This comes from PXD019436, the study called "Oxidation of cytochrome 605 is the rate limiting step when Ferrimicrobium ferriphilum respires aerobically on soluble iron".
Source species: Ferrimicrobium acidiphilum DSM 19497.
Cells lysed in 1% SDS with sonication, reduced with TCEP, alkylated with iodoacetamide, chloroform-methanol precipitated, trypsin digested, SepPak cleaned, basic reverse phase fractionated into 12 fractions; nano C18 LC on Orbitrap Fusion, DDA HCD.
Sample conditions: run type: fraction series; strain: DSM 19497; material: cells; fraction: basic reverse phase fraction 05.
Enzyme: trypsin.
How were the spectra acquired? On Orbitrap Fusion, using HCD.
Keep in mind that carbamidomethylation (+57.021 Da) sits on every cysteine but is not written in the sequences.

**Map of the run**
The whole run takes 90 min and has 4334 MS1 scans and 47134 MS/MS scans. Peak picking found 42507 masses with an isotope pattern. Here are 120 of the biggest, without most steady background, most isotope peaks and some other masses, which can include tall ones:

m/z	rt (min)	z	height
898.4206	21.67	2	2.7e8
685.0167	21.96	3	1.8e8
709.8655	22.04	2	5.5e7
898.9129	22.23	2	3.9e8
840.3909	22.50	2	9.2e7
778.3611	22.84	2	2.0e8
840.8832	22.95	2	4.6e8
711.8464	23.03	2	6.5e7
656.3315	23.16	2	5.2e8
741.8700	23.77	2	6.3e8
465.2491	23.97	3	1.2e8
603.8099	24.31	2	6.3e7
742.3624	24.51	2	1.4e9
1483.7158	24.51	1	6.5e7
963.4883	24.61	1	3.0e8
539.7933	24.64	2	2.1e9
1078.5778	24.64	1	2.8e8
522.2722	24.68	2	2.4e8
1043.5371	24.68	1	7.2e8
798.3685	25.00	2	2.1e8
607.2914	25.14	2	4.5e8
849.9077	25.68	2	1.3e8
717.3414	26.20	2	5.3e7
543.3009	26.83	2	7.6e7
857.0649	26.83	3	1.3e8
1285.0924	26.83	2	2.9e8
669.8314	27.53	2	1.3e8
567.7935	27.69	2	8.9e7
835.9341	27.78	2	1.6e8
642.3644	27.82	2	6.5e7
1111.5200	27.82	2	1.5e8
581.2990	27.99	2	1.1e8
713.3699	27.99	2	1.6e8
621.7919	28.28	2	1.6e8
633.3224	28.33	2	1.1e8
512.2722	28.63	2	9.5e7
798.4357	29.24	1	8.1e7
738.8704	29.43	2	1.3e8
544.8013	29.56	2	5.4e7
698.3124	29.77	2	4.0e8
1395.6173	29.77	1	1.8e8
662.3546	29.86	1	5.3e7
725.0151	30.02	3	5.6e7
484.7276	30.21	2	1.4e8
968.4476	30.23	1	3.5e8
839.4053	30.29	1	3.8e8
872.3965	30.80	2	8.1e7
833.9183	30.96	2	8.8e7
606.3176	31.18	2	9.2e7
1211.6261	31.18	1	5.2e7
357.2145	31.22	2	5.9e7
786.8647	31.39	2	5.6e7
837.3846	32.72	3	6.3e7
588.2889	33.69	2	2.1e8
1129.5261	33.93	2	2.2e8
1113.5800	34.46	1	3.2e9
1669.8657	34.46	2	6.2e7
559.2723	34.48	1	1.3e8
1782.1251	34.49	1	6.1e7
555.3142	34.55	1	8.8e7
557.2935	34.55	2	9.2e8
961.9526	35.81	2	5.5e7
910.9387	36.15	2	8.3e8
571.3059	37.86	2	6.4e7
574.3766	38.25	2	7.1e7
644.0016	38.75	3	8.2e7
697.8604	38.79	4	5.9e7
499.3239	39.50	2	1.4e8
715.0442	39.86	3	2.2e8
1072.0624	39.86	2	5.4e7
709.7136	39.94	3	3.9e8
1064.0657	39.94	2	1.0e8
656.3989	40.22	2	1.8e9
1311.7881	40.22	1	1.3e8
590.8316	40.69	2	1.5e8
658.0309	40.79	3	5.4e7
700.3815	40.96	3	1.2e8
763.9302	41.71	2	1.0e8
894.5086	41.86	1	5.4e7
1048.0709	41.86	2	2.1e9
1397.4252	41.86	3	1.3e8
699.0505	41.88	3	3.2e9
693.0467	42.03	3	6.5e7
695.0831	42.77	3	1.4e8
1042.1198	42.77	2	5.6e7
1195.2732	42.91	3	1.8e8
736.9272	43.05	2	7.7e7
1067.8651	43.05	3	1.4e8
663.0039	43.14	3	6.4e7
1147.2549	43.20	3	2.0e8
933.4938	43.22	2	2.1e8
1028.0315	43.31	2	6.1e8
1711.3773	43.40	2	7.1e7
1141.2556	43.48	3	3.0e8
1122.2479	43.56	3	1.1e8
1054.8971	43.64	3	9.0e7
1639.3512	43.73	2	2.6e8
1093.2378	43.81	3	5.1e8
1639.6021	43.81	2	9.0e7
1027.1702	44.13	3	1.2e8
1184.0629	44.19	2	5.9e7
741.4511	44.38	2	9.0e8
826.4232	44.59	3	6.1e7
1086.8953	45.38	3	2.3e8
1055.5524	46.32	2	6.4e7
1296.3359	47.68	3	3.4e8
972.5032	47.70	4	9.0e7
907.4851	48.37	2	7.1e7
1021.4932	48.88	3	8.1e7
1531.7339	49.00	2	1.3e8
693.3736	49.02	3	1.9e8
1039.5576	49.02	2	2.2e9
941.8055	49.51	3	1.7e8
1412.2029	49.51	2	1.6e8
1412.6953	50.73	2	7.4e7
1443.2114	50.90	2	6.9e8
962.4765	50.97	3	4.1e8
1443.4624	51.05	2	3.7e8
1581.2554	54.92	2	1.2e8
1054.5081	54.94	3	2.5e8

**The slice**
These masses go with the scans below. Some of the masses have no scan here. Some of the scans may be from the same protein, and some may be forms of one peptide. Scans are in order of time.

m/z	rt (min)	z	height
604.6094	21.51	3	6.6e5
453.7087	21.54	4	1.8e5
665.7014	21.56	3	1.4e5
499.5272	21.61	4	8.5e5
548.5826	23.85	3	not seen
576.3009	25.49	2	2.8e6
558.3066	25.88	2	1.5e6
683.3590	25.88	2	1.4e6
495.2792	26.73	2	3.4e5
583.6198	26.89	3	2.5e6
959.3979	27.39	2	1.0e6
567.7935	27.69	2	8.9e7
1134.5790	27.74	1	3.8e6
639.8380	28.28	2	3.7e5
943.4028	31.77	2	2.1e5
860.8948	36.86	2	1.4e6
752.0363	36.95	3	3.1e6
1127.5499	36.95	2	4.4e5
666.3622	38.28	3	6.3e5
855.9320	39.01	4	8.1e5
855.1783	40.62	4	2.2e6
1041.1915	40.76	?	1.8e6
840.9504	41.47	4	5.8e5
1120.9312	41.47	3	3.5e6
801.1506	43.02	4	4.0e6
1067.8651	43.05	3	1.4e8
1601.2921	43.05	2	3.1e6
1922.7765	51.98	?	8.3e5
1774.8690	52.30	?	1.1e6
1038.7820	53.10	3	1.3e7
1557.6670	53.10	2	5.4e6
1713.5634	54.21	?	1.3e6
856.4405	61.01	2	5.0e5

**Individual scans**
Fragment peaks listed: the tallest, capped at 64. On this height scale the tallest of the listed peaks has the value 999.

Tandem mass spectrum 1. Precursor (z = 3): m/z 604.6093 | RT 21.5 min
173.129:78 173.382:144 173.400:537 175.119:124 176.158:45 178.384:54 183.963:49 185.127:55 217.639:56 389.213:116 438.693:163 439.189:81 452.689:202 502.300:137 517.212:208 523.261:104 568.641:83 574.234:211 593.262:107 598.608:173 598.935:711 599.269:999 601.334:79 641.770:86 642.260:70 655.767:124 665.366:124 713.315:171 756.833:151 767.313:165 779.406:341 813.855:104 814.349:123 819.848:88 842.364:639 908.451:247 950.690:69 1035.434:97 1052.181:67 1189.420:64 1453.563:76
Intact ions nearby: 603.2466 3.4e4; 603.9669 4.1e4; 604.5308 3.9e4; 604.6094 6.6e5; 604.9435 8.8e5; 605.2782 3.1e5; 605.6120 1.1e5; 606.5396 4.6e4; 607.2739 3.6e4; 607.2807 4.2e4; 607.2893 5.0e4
Fragment matches:
* 175.119 = y1
* 389.213 = y3
* 502.300 = y4
* 665.366 = y5
* 779.406 = y6
* 908.451 = y7
* 523.261 = y8²⁺
* 713.315 = y11²⁺
* 756.833 = y12²⁺
* 813.855 = y13²⁺
* 842.364 = y14²⁺
* 767.313 = b7
* 452.689 = b8²⁺
* 517.212 = b9²⁺
* 574.234 = b10²⁺
* 655.767 = b11²⁺
* 598.608 = parent-H2O³⁺
* 598.935 = parent-NH3³⁺
* 599.269 = parent-NH3³⁺ M+1
Best match: KGNSYGCHENYLVDR - 0.99

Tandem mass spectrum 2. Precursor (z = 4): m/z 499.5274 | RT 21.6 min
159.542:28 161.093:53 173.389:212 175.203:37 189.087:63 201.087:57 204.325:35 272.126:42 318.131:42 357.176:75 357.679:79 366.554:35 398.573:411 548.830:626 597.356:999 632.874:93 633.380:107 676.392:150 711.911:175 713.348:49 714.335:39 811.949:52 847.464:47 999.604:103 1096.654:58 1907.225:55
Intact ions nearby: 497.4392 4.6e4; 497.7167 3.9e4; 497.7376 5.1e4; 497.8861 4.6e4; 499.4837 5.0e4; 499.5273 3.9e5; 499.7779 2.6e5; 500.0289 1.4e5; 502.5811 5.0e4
Fragment matches:
* 999.604 = y9
* 1096.654 = y10
* 548.830 = y10²⁺
* 597.356 = y11²⁺
* 398.573 = y11³⁺
* 632.874 = y12²⁺
* 676.392 = y13²⁺
* 711.911 = y14²⁺
* 811.949 = y16²⁺
* 847.464 = y17²⁺
* 189.087 = b2
* 713.348 = b8-H2O
* 161.093 = a2
* 201.087 = internal AE
* 272.126 = internal AAE
* 633.380 = y12²⁺ M+1
Best match: TSIAAEASAPPPEKVAAKTR - 0.90

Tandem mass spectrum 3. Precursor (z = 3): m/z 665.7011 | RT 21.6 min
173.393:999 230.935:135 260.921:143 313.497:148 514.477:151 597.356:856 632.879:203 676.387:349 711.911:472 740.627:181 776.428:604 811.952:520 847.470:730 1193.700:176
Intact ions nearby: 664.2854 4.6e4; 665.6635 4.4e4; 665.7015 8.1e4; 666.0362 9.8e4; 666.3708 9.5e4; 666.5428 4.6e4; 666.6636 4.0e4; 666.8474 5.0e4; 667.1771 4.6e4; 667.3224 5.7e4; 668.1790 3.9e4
The same neutral mass as scan 2, in a different charge state and at about the same time. Recurring here: that scan's y11²⁺, y12²⁺, y13²⁺, y14²⁺, y16²⁺ and y17²⁺.
Fragment matches:
* 1193.700 = y11
* 597.356 = y11²⁺
* 632.879 = y12²⁺
* 676.387 = y13²⁺
* 711.911 = y14²⁺
* 776.428 = y15²⁺
* 811.952 = y16²⁺
* 847.470 = y17²⁺
Best match: TSIAAEASAPPPEKVAAKTR - 0.90

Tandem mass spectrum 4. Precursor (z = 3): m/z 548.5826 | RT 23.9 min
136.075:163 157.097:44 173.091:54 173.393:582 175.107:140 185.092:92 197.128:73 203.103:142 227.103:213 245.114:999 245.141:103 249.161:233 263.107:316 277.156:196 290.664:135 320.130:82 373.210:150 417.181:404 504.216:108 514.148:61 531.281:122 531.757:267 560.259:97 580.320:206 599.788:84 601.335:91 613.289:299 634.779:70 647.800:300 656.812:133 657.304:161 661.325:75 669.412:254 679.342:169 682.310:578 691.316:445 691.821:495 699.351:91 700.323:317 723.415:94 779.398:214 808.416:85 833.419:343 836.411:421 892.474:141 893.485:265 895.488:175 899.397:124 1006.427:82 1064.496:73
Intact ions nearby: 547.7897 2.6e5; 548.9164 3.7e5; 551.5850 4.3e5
Fragment matches:
* 245.114 = y2
* 277.156 = b2
* 699.351 = b6
* 836.411 = b7
* 531.757 = b9²⁺
* 613.289 = b10²⁺
* 656.812 = b11²⁺
* 700.323 = b12²⁺
* 227.103 = y2-H2O
* 647.800 = b11-H2O²⁺
* 691.316 = b12-H2O²⁺
* 249.161 = a2
* 808.416 = a7
* 136.075 = imm(Y)
* 691.821 = b12-H2O²⁺ M+1
Best match: LYVDHAHPEYSSPE - 0.99

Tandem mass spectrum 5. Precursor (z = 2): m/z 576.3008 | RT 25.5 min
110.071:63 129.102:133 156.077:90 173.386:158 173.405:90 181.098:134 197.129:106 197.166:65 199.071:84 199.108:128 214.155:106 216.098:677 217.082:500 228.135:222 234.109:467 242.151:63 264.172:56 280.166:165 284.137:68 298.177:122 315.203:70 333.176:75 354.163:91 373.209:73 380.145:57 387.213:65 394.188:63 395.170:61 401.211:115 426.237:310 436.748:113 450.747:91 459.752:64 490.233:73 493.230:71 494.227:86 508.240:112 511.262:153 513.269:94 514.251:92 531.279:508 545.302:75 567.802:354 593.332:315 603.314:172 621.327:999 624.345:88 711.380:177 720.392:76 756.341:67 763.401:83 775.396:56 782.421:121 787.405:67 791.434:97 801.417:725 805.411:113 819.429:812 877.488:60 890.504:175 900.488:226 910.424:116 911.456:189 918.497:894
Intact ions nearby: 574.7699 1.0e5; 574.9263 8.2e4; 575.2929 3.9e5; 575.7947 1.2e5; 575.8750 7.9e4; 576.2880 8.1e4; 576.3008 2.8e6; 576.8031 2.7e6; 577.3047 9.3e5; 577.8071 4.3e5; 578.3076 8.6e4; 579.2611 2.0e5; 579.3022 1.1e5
Fragment matches:
* 234.109 = y2
* 333.176 = y3
* 531.279 = y5
* 508.240 = b4
* 621.327 = b5
* 819.429 = b7
* 918.497 = b8
* 459.752 = b8²⁺
* 216.098 = y2-H2O
* 217.082 = y2-NH3
* 513.269 = y5-H2O
* 514.251 = y5-NH3
* 490.233 = b4-H2O
* 603.314 = b5-H2O
* 801.417 = b7-H2O
* 401.211 = b7-H2O²⁺
* 900.488 = b8-H2O
* 450.747 = b8-H2O²⁺
* 264.172 = a2
* 593.332 = a5
* 791.434 = a7
* 890.504 = a8
* 181.098 = internal PT-H2O
* 199.108 = internal PT
* 228.135 = internal VQ
* 280.166 = internal PTV-H2O
* 298.177 = internal PTV
* 380.145 = internal YSE
* 426.237 = internal PTVQ
* 493.230 = internal YSEI
Best match: KYSEIPTVQS - 0.80; or something else - 0.20

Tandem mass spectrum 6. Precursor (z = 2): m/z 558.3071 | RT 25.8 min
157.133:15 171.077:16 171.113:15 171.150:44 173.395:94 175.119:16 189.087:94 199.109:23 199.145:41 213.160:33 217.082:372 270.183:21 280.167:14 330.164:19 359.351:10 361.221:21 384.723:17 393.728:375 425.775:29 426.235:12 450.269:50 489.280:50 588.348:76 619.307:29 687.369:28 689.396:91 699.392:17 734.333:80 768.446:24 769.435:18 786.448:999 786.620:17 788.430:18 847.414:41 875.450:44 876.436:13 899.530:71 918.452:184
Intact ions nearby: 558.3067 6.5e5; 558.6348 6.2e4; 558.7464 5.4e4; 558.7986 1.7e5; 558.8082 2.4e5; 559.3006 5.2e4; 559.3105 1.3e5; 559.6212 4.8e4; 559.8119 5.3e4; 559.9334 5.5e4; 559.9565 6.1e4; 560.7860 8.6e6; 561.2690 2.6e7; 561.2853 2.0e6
Fragment matches:
* 175.119 = y1
* 361.221 = y3
* 489.280 = y4
* 588.348 = y5
* 689.396 = y6
* 786.448 = y7
* 393.728 = y7²⁺
* 899.530 = y8
* 450.269 = y8²⁺
* 217.082 = b2
* 330.164 = b3
* 768.446 = y7-H2O
* 384.723 = y7-H2O²⁺
* 189.087 = a2
* 171.113 = internal PT-CO
* 199.109 = internal PT
* 426.235 = internal PTVQ
Best match: SEIPTVQSVR - 0.99

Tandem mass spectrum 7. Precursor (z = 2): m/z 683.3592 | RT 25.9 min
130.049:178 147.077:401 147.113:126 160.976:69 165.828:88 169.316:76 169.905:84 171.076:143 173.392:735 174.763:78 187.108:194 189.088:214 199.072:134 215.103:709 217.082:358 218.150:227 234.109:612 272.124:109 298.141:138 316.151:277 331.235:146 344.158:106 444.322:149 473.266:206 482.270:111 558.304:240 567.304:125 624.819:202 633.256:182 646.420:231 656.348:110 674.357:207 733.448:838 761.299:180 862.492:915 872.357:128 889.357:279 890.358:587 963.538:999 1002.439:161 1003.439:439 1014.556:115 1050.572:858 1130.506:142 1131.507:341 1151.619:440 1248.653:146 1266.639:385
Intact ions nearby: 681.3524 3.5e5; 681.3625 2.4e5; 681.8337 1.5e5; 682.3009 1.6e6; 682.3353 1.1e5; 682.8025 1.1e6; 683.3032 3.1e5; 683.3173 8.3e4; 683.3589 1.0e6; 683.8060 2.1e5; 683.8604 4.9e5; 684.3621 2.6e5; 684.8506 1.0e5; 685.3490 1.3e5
Fragment matches:
* 147.113 = y1
* 218.150 = y2
* 331.235 = y3
* 444.322 = y4
* 646.420 = y6
* 733.448 = y7
* 862.492 = y8
* 963.538 = y9
* 482.270 = y9²⁺
* 1050.572 = y10
* 1151.619 = y11
* 1266.639 = y12
* 215.103 = b2
* 316.151 = b3
* 473.266 = y9-H2O²⁺
* 567.304 = y11-H2O²⁺
* 624.819 = y12-H2O²⁺
* 298.141 = b3-H2O
* 187.108 = a2
* 674.357 = parent-H2O²⁺
* 171.076 = internal TS-H2O
* 189.088 = internal TS
* 199.072 = internal N(+0.98)T-H2O
* 217.082 = internal N(+0.98)T
Best match: VN(+0.98)TSTESTTLLAK - 0.98

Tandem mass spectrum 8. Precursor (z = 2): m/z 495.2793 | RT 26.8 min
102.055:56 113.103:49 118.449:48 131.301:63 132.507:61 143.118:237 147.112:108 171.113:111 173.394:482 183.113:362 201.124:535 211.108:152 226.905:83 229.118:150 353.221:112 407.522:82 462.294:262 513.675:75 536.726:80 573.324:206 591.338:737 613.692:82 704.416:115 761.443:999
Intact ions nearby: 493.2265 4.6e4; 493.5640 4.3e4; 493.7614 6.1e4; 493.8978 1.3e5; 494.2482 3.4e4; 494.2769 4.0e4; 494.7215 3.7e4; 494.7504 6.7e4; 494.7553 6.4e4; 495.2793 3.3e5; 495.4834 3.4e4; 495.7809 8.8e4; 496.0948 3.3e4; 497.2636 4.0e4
Fragment matches:
* 147.112 = y1
* 462.294 = y4
* 591.338 = y5
* 704.416 = y6
* 761.443 = y7
* 229.118 = b2
* 573.324 = y5-H2O
* 211.108 = b2-H2O
* 102.055 = a1
* 201.124 = a2
* 143.118 = internal GL-CO
* 171.113 = internal GL
Best match: EVGLETTLK - 0.99

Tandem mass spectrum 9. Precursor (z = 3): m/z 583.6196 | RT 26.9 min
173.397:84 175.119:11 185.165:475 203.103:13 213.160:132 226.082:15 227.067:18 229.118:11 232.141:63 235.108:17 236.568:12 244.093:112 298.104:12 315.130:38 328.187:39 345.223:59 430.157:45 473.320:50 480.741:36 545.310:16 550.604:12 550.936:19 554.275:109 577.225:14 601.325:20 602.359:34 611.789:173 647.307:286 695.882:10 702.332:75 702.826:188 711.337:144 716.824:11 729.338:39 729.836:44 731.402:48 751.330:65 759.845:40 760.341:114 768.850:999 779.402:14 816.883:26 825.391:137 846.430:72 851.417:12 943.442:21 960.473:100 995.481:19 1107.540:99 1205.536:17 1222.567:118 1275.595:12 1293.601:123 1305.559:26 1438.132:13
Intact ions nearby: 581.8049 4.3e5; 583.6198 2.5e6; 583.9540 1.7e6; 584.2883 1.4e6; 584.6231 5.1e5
Fragment matches:
* 175.119 = y1
* 232.141 = y2
* 345.223 = y3
* 473.320 = y4
* 602.359 = y5
* 731.402 = y6
* 846.430 = y7
* 960.473 = y8
* 480.741 = y8²⁺
* 1107.540 = y9
* 554.275 = y9²⁺
* 1222.567 = y10
* 611.789 = y10²⁺
* 1293.601 = y11
* 647.307 = y11²⁺
* 711.337 = y12²⁺
* 768.850 = y13²⁺
* 825.391 = y14²⁺
* 213.160 = b2
* 328.187 = b3
* 943.442 = y8-NH3
* 1205.536 = y10-NH3
* 1275.595 = y11-H2O
* 702.332 = y12-H2O²⁺
* 759.845 = y13-H2O²⁺
* 760.341 = y13-NH3²⁺
* 816.883 = y14-NH3²⁺
* 185.165 = a2
* 229.118 = internal ID
* 244.093 = internal DQ
* 315.130 = internal DQA
* 430.157 = internal DQAD
Best match: VIDQADFNDEEKLGR - 0.99

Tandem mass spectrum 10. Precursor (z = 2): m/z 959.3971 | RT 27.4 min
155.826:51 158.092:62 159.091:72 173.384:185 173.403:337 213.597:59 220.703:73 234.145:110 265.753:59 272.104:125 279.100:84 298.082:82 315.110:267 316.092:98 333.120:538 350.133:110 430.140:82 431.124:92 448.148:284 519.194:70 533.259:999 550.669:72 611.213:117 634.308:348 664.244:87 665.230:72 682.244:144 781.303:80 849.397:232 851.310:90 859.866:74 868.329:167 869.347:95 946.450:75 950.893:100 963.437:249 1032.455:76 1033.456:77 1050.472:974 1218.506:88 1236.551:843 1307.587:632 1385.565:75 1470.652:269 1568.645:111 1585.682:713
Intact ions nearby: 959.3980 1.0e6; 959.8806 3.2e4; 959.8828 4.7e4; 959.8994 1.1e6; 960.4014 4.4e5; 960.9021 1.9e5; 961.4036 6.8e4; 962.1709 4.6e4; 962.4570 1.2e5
Fragment matches:
* 234.145 = y2
* 533.259 = y5
* 634.308 = y6
* 849.397 = y8
* 963.437 = y9
* 1050.472 = y10
* 1236.551 = y11
* 1307.587 = y12
* 1470.652 = y13
* 1585.682 = y14
* 333.120 = b2
* 448.148 = b3
* 611.213 = b4
* 682.244 = b5
* 868.329 = b6
* 1032.455 = y10-H2O
* 1033.456 = y10-NH3
* 1568.645 = y14-NH3
* 315.110 = b2-H2O
* 316.092 = b2-NH3
* 430.140 = b3-H2O
* 431.124 = b3-NH3
* 664.244 = b5-H2O
* 851.310 = b6-NH3
* 950.893 = parent-NH3²⁺
* 279.100 = internal DY
* 350.133 = internal DYA
* 159.091 = imm(W)
Best match: NW(+31.99)DYAWSNSQTPSDSK - 0.90

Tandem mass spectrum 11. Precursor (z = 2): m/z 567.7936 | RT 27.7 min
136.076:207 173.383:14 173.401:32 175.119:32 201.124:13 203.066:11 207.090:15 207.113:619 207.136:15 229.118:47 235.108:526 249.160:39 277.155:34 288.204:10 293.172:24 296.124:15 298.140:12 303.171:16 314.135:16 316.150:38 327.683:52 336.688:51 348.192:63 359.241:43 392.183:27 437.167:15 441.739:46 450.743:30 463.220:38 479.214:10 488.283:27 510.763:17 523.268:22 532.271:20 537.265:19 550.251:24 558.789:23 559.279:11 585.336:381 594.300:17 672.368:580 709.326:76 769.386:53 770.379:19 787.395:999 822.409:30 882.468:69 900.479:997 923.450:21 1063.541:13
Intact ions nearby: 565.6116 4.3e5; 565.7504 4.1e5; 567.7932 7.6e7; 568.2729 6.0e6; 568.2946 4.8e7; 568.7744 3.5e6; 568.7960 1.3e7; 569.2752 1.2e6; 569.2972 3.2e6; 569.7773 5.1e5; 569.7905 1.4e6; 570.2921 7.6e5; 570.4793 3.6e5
Fragment matches:
* 175.119 = y1
* 288.204 = y2
* 359.241 = y3
* 488.283 = y4
* 585.336 = y5
* 293.172 = y5²⁺
* 672.368 = y6
* 336.688 = y6²⁺
* 787.395 = y7
* 900.479 = y8
* 450.743 = y8²⁺
* 1063.541 = y9
* 532.271 = y9²⁺
* 235.108 = b2
* 348.192 = b3
* 463.220 = b4
* 550.251 = b5
* 327.683 = y6-H2O²⁺
* 769.386 = y7-H2O
* 882.468 = y8-H2O
* 441.739 = y8-H2O²⁺
* 523.268 = y9-H2O²⁺
* 207.113 = a2
* 558.789 = parent-H2O²⁺
* 559.279 = parent-NH3²⁺
* 201.124 = internal LD-CO
* 203.066 = internal DS
* 229.118 = internal LD
* 249.160 = internal YL-CO
* 277.155 = internal YL
* 296.124 = internal SPQ(+0.98)-H2O
* 298.140 = internal PQ(+0.98)A
* 314.135 = internal SPQ(+0.98)
* 316.150 = internal LDS
* 392.183 = internal YLD
* 479.214 = internal YLDS
* 136.076 = imm(Y)
Best match: AYLDSPQ(+0.98)AIR - 0.99

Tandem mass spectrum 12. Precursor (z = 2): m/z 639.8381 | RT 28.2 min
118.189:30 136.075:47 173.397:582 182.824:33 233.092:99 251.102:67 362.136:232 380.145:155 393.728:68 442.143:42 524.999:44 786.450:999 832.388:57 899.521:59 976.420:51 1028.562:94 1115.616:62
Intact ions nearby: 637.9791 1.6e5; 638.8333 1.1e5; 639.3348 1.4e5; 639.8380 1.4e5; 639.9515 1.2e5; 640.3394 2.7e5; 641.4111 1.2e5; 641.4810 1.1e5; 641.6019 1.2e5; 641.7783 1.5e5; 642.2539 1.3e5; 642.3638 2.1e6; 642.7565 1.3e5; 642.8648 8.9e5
Against scan 6, the neutral mass is about 163.06 Da heavier. Recurring here: that scan's y7, y7²⁺ and y8. Shifted by that mass: that scan's b2 to 380.145 (b3 here).
Fragment matches:
* 786.450 = y7
* 393.728 = y7²⁺
* 899.521 = y8
* 1028.562 = y9
* 1115.616 = y10
* 251.102 = b2
* 380.145 = b3
* 233.092 = b2-H2O
* 362.136 = b3-H2O
* 136.075 = imm(Y)
Best match: YSEIPTVQSVR - 0.90

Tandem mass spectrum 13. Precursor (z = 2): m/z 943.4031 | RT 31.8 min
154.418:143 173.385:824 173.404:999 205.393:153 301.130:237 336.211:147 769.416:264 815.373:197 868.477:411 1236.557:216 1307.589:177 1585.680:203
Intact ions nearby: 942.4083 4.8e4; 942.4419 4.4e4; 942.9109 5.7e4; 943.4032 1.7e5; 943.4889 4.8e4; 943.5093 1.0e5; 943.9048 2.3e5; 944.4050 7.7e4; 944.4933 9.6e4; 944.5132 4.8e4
Relative to scan 10, the neutral mass is about 31.99 Da lighter. Recurring here: that scan's y11, y12 and y14. Moved by the same mass: that scan's b2 to 301.130.
Fragment matches:
* 1236.557 = y11
* 1307.589 = y12
* 1585.680 = y14
* 301.130 = b2
Best match: NWDYAWSNSQTPSDSK - 0.60; or something else - 0.40

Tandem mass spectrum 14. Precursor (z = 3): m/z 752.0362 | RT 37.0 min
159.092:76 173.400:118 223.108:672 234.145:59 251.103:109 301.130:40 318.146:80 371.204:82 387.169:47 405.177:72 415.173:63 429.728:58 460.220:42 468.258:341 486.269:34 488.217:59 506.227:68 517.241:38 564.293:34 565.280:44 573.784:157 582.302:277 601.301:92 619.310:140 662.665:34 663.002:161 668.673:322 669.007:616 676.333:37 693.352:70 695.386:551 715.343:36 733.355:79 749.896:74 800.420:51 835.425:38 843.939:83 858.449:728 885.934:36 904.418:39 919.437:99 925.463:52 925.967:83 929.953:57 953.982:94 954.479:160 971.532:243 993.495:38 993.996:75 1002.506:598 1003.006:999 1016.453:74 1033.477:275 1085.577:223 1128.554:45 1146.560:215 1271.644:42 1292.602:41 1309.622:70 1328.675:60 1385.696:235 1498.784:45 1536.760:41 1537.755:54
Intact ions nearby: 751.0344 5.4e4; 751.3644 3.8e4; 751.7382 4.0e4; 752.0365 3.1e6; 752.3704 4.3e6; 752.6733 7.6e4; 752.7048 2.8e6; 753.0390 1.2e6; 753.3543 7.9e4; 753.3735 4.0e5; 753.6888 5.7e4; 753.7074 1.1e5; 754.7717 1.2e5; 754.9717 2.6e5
Fragment matches:
* 234.145 = y2
* 371.204 = y3
* 468.258 = y4
* 582.302 = y5
* 695.386 = y6
* 858.449 = y7
* 429.728 = y7²⁺
* 971.532 = y8
* 486.269 = y8²⁺
* 1085.577 = y9
* 1328.675 = y11
* 1385.696 = y12
* 693.352 = y12²⁺
* 1498.784 = y13
* 749.896 = y13²⁺
* 800.420 = y14²⁺
* 843.939 = y15²⁺
* 925.463 = y16²⁺
* 953.982 = y17²⁺
* 1002.506 = y18²⁺
* 668.673 = y18³⁺
* 251.103 = b2
* 405.177 = b4
* 564.293 = y5-H2O
* 835.425 = y15-NH3²⁺
* 993.495 = y18-H2O²⁺
* 993.996 = y18-NH3²⁺
* 387.169 = b4-H2O
* 223.108 = a2
* 301.130 = internal WN
* 318.146 = internal YPG
* 415.173 = internal GGWN
* 506.227 = internal PGYST
* 619.310 = internal PGYSTI
* 159.092 = imm(W)
* 669.007 = y18³⁺ M+1
* 925.967 = y16²⁺ M+1
* 954.479 = y17²⁺ M+1
* 1003.006 = y18²⁺ M+1
Best match: SYPGYSTIGGWNLYINPHSK - 0.99

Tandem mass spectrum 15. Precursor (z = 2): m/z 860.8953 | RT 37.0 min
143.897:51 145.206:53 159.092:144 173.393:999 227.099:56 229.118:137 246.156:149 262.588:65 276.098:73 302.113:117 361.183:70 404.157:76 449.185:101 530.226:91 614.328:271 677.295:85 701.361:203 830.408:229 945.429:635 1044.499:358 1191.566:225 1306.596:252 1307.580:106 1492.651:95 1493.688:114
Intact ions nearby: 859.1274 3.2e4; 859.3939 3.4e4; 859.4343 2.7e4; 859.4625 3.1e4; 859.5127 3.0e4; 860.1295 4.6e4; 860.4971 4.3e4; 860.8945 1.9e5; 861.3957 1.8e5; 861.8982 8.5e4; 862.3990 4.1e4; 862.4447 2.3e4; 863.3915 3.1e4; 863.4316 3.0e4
Fragment matches:
* 246.156 = y2
* 361.183 = y3
* 614.328 = y6
* 701.361 = y7
* 830.408 = y8
* 945.429 = y9
* 1044.499 = y10
* 1191.566 = y11
* 1306.596 = y12
* 229.118 = b2
* 530.226 = b4
* 677.295 = b5
* 302.113 = internal WD
* 449.185 = internal WDF
* 159.092 = imm(W)
Best match: VEWDFVDESPGVDAR - 0.99

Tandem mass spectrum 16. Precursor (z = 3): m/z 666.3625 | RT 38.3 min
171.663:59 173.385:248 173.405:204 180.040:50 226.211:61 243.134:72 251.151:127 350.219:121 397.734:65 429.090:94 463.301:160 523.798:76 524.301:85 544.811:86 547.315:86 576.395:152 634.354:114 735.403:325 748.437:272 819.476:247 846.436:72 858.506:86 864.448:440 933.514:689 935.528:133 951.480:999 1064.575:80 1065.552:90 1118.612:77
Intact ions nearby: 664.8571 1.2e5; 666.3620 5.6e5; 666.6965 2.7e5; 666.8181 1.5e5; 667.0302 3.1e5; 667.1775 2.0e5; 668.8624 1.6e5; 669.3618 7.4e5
Fragment matches:
* 547.315 = y4
* 634.354 = y5
* 735.403 = y6
* 864.448 = y7
* 951.480 = y8
* 1064.575 = y9
* 251.151 = b2
* 350.219 = b3
* 463.301 = b4
* 576.395 = b5
* 748.437 = b7
* 819.476 = b8
* 933.514 = b9
* 523.798 = b10²⁺
* 846.436 = y7-H2O
* 524.301 = b10²⁺ M+1
Best match: LHVILGDANLSETSTWLK - 0.99

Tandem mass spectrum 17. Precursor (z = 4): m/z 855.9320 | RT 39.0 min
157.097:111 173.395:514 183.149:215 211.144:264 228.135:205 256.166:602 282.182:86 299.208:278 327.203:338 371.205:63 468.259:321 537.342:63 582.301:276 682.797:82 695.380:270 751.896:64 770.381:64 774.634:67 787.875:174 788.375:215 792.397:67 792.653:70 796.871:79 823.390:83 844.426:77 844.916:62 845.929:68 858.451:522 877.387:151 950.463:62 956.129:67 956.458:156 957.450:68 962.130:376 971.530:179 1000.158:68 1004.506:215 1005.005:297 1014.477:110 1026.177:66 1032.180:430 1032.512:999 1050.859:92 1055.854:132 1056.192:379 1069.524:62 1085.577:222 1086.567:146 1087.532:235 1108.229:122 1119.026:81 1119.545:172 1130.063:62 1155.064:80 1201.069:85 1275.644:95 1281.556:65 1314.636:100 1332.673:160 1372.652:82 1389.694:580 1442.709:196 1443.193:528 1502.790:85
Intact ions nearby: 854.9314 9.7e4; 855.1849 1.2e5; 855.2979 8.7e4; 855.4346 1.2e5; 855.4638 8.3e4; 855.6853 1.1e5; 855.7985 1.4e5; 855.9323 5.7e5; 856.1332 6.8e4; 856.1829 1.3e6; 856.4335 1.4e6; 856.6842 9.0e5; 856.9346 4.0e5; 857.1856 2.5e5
Relative to scan 14, this peptide measures about 1166.61 Da heavier. Recurring here: scan 14's y3, y4, y5, y6, y7, y8 and y9.
Fragment matches:
* 371.205 = y3
* 468.259 = y4
* 582.301 = y5
* 695.380 = y6
* 858.451 = y7
* 971.530 = y8
* 1085.577 = y9
* 1275.644 = y10
* 1332.673 = y11
* 1389.694 = y12
* 1502.790 = y13
* 751.896 = y13²⁺
* 845.929 = y15²⁺
* 1004.506 = y18²⁺
* 1442.709 = y26²⁺
* 962.130 = y26³⁺
* 1032.180 = y28³⁺
* 1055.854 = y29³⁺
* 157.097 = b2
* 256.166 = b3
* 327.203 = b4
* 537.342 = b6
* 1372.652 = y12-NH3
* 299.208 = a4
* 183.149 = internal PL-CO
* 211.144 = internal PL
* 228.135 = internal NL
* 282.182 = internal APL
* 1005.005 = y18²⁺ M+1
* 1032.512 = y28³⁺ M+1
* 1056.192 = y29³⁺ M+1
Best match: VGVAPLPTFSGHSYPGYSTIGGW(+3.99)NLYINPHSK - 0.90

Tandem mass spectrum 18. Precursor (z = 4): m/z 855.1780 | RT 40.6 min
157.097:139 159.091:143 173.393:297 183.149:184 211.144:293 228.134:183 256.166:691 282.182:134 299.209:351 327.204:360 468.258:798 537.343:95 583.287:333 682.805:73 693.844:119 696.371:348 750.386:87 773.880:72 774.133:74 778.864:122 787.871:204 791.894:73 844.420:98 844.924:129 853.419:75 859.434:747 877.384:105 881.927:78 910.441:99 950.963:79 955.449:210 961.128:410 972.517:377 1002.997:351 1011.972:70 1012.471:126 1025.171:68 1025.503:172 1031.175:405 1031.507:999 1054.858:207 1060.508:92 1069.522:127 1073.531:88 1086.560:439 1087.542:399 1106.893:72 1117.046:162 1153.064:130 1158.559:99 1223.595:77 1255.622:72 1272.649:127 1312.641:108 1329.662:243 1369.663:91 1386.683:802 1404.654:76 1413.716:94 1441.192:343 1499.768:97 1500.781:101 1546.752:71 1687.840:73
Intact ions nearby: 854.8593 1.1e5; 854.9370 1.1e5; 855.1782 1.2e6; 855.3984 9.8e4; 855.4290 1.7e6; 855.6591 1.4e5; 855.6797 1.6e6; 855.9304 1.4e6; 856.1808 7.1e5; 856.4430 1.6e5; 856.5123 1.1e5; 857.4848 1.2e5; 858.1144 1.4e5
Against scan 17, this peptide measures about 3.02 Da lighter. Shared peaks include that scan's b2, b3, b4, b6 and y4. Moved by the same mass, divided by the ion's charge: that scan's y10 to 1272.649, y11 to 1329.662, y12 to 1386.683, y13 to 1499.768, y13²⁺ to 750.386.
Fragment matches:
* 468.258 = y4
* 583.287 = y5
* 696.371 = y6
* 859.434 = y7
* 972.517 = y8
* 1086.560 = y9
* 1272.649 = y10
* 1329.662 = y11
* 1386.683 = y12
* 693.844 = y12²⁺
* 1499.768 = y13
* 750.386 = y13²⁺
* 1687.840 = y15
* 844.420 = y15²⁺
* 1002.997 = y18²⁺
* 1441.192 = y26²⁺
* 961.128 = y26³⁺
* 1031.175 = y28³⁺
* 1054.858 = y29³⁺
* 1106.893 = y31³⁺
* 157.097 = b2
* 256.166 = b3
* 327.204 = b4
* 537.343 = b6
* 1413.716 = b14
* 1073.531 = b22²⁺
* 1223.595 = b24²⁺
* 1069.522 = y9-NH3
* 1255.622 = y10-NH3
* 1312.641 = y11-NH3
* 1369.663 = y12-NH3
* 791.894 = y14-H2O²⁺
* 950.963 = b19-H2O²⁺
* 299.209 = a4
* 183.149 = internal PL-CO
* 211.144 = internal PL
* 228.134 = internal NL
* 282.182 = internal APL
* 159.091 = imm(W)
* 844.924 = y15²⁺ M+1
* 1031.507 = y28³⁺ M+1
* 1500.781 = y13 M+1
Best match: VGVAPLPTFSGHSYPGYSTIGGWNLYIN(+0.98)PHSK - 0.99

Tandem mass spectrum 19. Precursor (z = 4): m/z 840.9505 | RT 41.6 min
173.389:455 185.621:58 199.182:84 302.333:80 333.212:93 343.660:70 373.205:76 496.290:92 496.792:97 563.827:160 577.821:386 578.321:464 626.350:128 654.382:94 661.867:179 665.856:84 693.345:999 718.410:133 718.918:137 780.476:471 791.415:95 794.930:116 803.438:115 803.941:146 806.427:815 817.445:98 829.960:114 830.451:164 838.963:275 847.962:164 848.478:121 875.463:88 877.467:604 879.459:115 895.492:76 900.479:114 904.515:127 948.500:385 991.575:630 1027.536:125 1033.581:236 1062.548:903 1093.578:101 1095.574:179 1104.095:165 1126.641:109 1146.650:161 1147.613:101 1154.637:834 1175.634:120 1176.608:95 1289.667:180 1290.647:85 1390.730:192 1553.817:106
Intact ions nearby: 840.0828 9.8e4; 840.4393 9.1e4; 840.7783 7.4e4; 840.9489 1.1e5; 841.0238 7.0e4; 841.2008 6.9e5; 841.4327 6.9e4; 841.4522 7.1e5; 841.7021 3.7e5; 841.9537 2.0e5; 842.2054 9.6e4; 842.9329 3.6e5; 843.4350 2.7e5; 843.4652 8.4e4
Fragment matches:
* 333.212 = y3
* 578.321 = y6
* 693.345 = y7
* 806.427 = y8
* 877.467 = y9
* 948.500 = y10
* 1062.548 = y11
* 1175.634 = y12
* 1289.667 = y13
* 1390.730 = y14
* 1104.095 = y22²⁺
* 780.476 = b8
* 991.575 = b10
* 496.290 = b10²⁺
* 1154.637 = b11
* 577.821 = b11²⁺
* 626.350 = b12²⁺
* 661.867 = b13²⁺
* 718.410 = b14²⁺
* 847.962 = b17²⁺
* 904.515 = b18²⁺
* 1093.578 = b21²⁺
* 1095.574 = y22-NH3²⁺
* 1176.608 = y23-H2O²⁺
* 803.438 = b16-H2O²⁺
* 803.941 = b16-NH3²⁺
* 838.963 = b17-H2O²⁺
* 199.182 = a2
* 1126.641 = a11
* 496.792 = b10²⁺ M+1
Best match: LIARPAGTPNYPALSTAIYTNINAALN(+0.98)GSTSVK - 0.98

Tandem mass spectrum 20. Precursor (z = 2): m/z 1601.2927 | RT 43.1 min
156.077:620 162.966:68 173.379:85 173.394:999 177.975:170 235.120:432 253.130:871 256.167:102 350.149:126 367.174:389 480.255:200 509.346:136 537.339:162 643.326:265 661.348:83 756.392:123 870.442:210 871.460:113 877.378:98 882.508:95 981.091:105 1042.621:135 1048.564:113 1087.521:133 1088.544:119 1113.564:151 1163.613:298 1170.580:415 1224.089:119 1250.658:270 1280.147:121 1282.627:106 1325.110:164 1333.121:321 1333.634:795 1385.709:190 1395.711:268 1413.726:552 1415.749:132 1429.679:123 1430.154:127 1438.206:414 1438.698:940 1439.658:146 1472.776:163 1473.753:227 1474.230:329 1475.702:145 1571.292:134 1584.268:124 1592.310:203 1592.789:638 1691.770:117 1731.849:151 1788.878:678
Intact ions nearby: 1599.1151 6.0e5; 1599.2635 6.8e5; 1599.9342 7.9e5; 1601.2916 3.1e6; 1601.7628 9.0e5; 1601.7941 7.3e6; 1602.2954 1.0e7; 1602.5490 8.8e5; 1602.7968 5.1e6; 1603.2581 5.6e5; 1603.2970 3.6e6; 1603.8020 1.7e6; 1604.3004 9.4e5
Relative to scan 18, this peptide measures about 216.11 Da lighter. Recurring here: scan 18's b3, b6 and b14. Moved by the same mass: scan 18's y5 to 367.174 (y3 here), y6 to 480.255 (y4 here), y7 to 643.326 (y5 here), y8 to 756.392 (y6 here), y9 to 870.442 (y7 here).
Fragment matches:
* 156.077 = y1
* 253.130 = y2
* 367.174 = y3
* 480.255 = y4
* 643.326 = y5
* 756.392 = y6
* 870.442 = y7
* 1113.564 = y9
* 1170.580 = y10
* 1788.878 = y16
* 1333.121 = y24²⁺
* 1438.206 = y26²⁺
* 256.167 = b3
* 537.339 = b6
* 882.508 = b9
* 1163.613 = b12
* 1250.658 = b13
* 1413.726 = b14
* 1280.147 = b25²⁺
* 235.120 = y2-H2O
* 350.149 = y3-NH3
* 1429.679 = y26-NH3²⁺
* 1395.711 = b14-H2O
* 509.346 = a6
* 1592.310 = parent-H2O²⁺
* 1592.789 = parent-NH3²⁺
* 1333.634 = y24²⁺ M+1
* 1438.698 = y26²⁺ M+1
Best match: VGVAPLPTFSGHSYPGYSTIGGWNLYINPH - 0.99

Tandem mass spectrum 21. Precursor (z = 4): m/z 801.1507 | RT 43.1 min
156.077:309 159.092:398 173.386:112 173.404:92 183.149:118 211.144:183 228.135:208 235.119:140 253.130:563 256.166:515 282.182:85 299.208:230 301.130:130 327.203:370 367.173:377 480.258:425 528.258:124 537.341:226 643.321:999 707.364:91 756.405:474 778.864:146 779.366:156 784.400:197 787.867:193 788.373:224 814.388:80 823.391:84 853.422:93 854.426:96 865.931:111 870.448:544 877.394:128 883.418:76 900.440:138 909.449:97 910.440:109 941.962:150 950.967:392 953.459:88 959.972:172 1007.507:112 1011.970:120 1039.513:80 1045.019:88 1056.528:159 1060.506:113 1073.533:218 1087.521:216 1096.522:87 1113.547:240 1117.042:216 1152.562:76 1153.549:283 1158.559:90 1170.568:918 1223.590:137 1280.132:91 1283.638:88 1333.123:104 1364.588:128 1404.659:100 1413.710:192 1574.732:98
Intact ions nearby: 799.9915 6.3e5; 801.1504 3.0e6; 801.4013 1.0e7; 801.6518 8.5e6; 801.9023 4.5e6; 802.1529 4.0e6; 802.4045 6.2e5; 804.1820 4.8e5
The same neutral mass as scan 20, in a different charge state and at about the same time. The peaks in common include scan 20's y3, y4, y5, y6, y7, y9, y10 and y24²⁺.
Fragment matches:
* 156.077 = y1
* 253.130 = y2
* 367.173 = y3
* 480.258 = y4
* 643.321 = y5
* 756.405 = y6
* 870.448 = y7
* 1056.528 = y8
* 1113.547 = y9
* 1170.568 = y10
* 1333.123 = y24²⁺
* 256.166 = b3
* 327.203 = b4
* 537.341 = b6
* 1413.710 = b14
* 707.364 = b14²⁺
* 784.400 = b16²⁺
* 865.931 = b17²⁺
* 909.449 = b18²⁺
* 959.972 = b19²⁺
* 1045.019 = b21²⁺
* 1073.533 = b22²⁺
* 1223.590 = b24²⁺
* 1280.132 = b25²⁺
* 235.119 = y2-H2O
* 853.422 = y7-NH3
* 1096.522 = y9-NH3
* 1153.549 = y10-NH3
* 900.440 = b18-H2O²⁺
* 950.967 = b19-H2O²⁺
* 1007.507 = b20-H2O²⁺
* 299.208 = a4
* 183.149 = internal PL-CO
* 211.144 = internal PL
* 228.135 = internal NL
* 282.182 = internal APL
* 301.130 = internal WN
* 159.092 = imm(W)
* 854.426 = y7-NH3 M+1
Best match: VGVAPLPTFSGHSYPGYSTIGGWNLYINPH - 0.99

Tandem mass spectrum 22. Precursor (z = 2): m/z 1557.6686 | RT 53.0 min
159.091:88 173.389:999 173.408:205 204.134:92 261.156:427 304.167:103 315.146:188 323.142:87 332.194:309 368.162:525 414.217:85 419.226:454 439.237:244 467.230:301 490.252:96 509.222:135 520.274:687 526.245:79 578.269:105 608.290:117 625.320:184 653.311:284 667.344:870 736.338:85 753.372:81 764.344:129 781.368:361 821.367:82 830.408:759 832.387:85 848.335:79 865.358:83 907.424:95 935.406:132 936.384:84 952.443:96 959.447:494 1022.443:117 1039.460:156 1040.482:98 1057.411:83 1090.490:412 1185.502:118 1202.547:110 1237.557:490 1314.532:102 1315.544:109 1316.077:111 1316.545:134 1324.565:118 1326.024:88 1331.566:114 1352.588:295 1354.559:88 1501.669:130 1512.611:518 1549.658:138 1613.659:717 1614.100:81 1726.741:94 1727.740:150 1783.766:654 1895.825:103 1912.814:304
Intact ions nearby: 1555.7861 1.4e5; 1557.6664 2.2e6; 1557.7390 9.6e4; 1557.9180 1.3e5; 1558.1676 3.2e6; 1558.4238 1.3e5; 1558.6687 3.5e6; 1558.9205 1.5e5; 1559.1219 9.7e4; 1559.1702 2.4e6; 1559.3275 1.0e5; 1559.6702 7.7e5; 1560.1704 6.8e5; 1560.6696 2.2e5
Fragment matches:
* 204.134 = y2
* 261.156 = y3
* 332.194 = y4
* 419.226 = y5
* 520.274 = y6
* 667.344 = y7
* 830.408 = y8
* 959.447 = y9
* 1090.490 = y10
* 1237.557 = y11
* 1352.588 = y12
* 1512.611 = y13
* 1613.659 = y14
* 1726.741 = y15
* 1783.766 = y16
* 1912.814 = y17
* 1324.565 = y23²⁺
* 368.162 = b3
* 467.230 = b4
* 653.311 = b5
* 781.368 = b6
* 952.443 = b8
* 1039.460 = b9
* 1331.566 = b11
* 1501.669 = b13
* 1315.544 = y23-H2O²⁺
* 764.344 = b6-NH3
* 821.367 = b7-NH3
* 935.406 = b8-NH3
* 1022.443 = b9-NH3
* 1185.502 = b10-NH3
* 1314.532 = b11-NH3
* 439.237 = a4
* 753.372 = a6
* 304.167 = internal GFV
* 315.146 = internal WQ
* 414.217 = internal VWQ
* 159.091 = imm(W)
* 1727.740 = y15 M+1
Best match: YGFVWQGNSYEGLTCDFMEYFTSAGGK - 0.99

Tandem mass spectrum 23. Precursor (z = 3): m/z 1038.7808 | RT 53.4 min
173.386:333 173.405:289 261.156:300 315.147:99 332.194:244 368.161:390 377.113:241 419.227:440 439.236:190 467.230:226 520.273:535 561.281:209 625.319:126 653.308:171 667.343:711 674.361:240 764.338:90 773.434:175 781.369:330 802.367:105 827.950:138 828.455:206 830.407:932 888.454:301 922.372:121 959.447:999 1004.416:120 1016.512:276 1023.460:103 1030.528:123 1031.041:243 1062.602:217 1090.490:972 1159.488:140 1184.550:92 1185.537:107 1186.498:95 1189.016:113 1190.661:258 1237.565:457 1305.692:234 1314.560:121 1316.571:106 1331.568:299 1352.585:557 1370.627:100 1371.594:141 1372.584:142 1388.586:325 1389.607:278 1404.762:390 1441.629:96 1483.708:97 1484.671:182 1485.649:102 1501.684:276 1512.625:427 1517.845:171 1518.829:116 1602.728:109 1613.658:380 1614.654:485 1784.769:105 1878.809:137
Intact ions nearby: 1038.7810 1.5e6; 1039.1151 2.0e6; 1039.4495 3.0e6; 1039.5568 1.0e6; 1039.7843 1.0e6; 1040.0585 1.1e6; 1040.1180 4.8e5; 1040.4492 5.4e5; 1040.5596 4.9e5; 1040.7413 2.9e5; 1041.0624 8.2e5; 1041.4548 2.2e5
Same neutral mass as scan 22, in a different charge state and at about the same time. The peaks in common include that scan's y7, y8, y9, y10, y11, y12, y13 and y14.
Fragment matches:
* 261.156 = y3
* 332.194 = y4
* 419.227 = y5
* 520.273 = y6
* 667.343 = y7
* 830.407 = y8
* 959.447 = y9
* 1090.490 = y10
* 1237.565 = y11
* 1352.585 = y12
* 1512.625 = y13
* 1613.658 = y14
* 368.161 = b3
* 467.230 = b4
* 653.308 = b5
* 781.369 = b6
* 1331.568 = b11
* 1388.586 = b12
* 1501.684 = b13
* 1602.728 = b14
* 764.338 = b6-NH3
* 1314.560 = b11-NH3
* 439.236 = a4
* 625.319 = a5
* 315.147 = internal WQ
* 377.113 = internal TCD
* 561.281 = internal FVWQ
* 1614.654 = y14 M+1
Best match: YGFVWQGNSYEGLTCDFMEYFTSAGGK - 0.99

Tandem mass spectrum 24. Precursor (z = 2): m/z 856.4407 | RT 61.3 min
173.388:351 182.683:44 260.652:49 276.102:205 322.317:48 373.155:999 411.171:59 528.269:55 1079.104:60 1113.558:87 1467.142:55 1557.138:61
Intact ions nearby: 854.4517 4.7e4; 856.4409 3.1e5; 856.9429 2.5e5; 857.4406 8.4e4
Fragment matches:
* 276.102 = y2
* 373.155 = y3
* 528.269 = b5
* 1113.558 = b10
Best match: DLDLASWVNVLIPPC - 0.90

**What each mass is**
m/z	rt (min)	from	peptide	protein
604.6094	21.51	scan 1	KGNSYGCHENYLVDR	dop
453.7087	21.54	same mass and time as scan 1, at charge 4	KGNSYGCHENYLVDR	dop
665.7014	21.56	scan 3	TSIAAEASAPPPEKVAAKTR	Putative ABC transporter-binding protein (A0A0D8FQH5)
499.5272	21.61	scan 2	TSIAAEASAPPPEKVAAKTR	Putative ABC transporter-binding protein (A0A0D8FQH5)
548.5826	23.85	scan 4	LYVDHAHPEYSSPE	dop
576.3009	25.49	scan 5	KYSEIPTVQS (uncertain)	Putative ABC transporter-binding protein (A0A0D8FQH5), if the peptide is right
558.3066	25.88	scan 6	SEIPTVQSVR	Putative ABC transporter-binding protein (A0A0D8FQH5)
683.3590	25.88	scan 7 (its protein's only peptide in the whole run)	VN(+0.98)TSTESTTLLAK	Lipoprotein (A0A0D8FR37) (rests on one peptide)
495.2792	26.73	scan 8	EVGLETTLK	dop
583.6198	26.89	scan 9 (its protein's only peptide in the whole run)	VIDQADFNDEEKLGR	hsdM (rests on one peptide)
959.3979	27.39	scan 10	NW(+31.99)DYAWSNSQTPSDSK	Putative ABC transporter-binding protein (A0A0D8FQH5)
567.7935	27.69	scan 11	AYLDSPQ(+0.98)AIR	Putative ABC transporter-binding protein (A0A0D8FQH5)
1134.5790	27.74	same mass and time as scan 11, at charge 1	AYLDSPQ(+0.98)AIR	Putative ABC transporter-binding protein (A0A0D8FQH5)
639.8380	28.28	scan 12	YSEIPTVQSVR	Putative ABC transporter-binding protein (A0A0D8FQH5)
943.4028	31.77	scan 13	NWDYAWSNSQTPSDSK (uncertain)	Putative ABC transporter-binding protein (A0A0D8FQH5), if the peptide is right
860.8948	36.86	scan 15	VEWDFVDESPGVDAR	dop
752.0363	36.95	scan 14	SYPGYSTIGGWNLYINPHSK	Putative ABC transporter-binding protein (A0A0D8FQH5)
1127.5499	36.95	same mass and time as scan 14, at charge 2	SYPGYSTIGGWNLYINPHSK	Putative ABC transporter-binding protein (A0A0D8FQH5)
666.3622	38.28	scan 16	LHVILGDANLSETSTWLK	dop
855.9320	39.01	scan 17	VGVAPLPTFSGHSYPGYSTIGGW(+3.99)NLYINPHSK	Putative ABC transporter-binding protein (A0A0D8FQH5)
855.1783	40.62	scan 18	VGVAPLPTFSGHSYPGYSTIGGWNLYIN(+0.98)PHSK	Putative ABC transporter-binding protein (A0A0D8FQH5)
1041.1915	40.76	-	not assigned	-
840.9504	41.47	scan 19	LIARPAGTPNYPALSTAIYTNINAALN(+0.98)GSTSVK	Putative ABC transporter-binding protein (A0A0D8FQH5)
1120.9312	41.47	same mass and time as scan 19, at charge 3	LIARPAGTPNYPALSTAIYTNINAALN(+0.98)GSTSVK	Putative ABC transporter-binding protein (A0A0D8FQH5)
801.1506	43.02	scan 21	VGVAPLPTFSGHSYPGYSTIGGWNLYINPH	Putative ABC transporter-binding protein (A0A0D8FQH5)
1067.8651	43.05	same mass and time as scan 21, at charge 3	VGVAPLPTFSGHSYPGYSTIGGWNLYINPH	Putative ABC transporter-binding protein (A0A0D8FQH5)
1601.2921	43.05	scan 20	VGVAPLPTFSGHSYPGYSTIGGWNLYINPH	Putative ABC transporter-binding protein (A0A0D8FQH5)
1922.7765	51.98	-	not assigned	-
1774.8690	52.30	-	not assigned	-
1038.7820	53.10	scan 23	YGFVWQGNSYEGLTCDFMEYFTSAGGK	Putative ABC transporter-binding protein (A0A0D8FQH5)
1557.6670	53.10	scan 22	YGFVWQGNSYEGLTCDFMEYFTSAGGK	Putative ABC transporter-binding protein (A0A0D8FQH5)
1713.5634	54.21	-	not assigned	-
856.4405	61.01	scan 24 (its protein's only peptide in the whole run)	DLDLASWVNVLIPPC	Putative pterin-4-alpha-carbinolamine dehydratase (A0A0D8FVU6) (rests on one peptide)

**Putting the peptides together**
- Scans 1, 4, 8, 15 and 16: 5 peptides of Depupylase (dop, A0A0D8FXJ8). These scans cover residues 44-58, 85-98, 143-157, 210-218 and 238-255 of its 497 residues.
- Scans 2, 3, 6, 10, 11, 12, 14, 17, 18, 19, 20, 21, 22 and 23: 10 peptides of Putative ABC transporter-binding protein (FEAC_27220, A0A0D8FQH5). These scans cover residues 204-230, 239-248, 288-303, 308-339 and 364-427 of its 445 residues. Scans 5 and 13 may belong here too.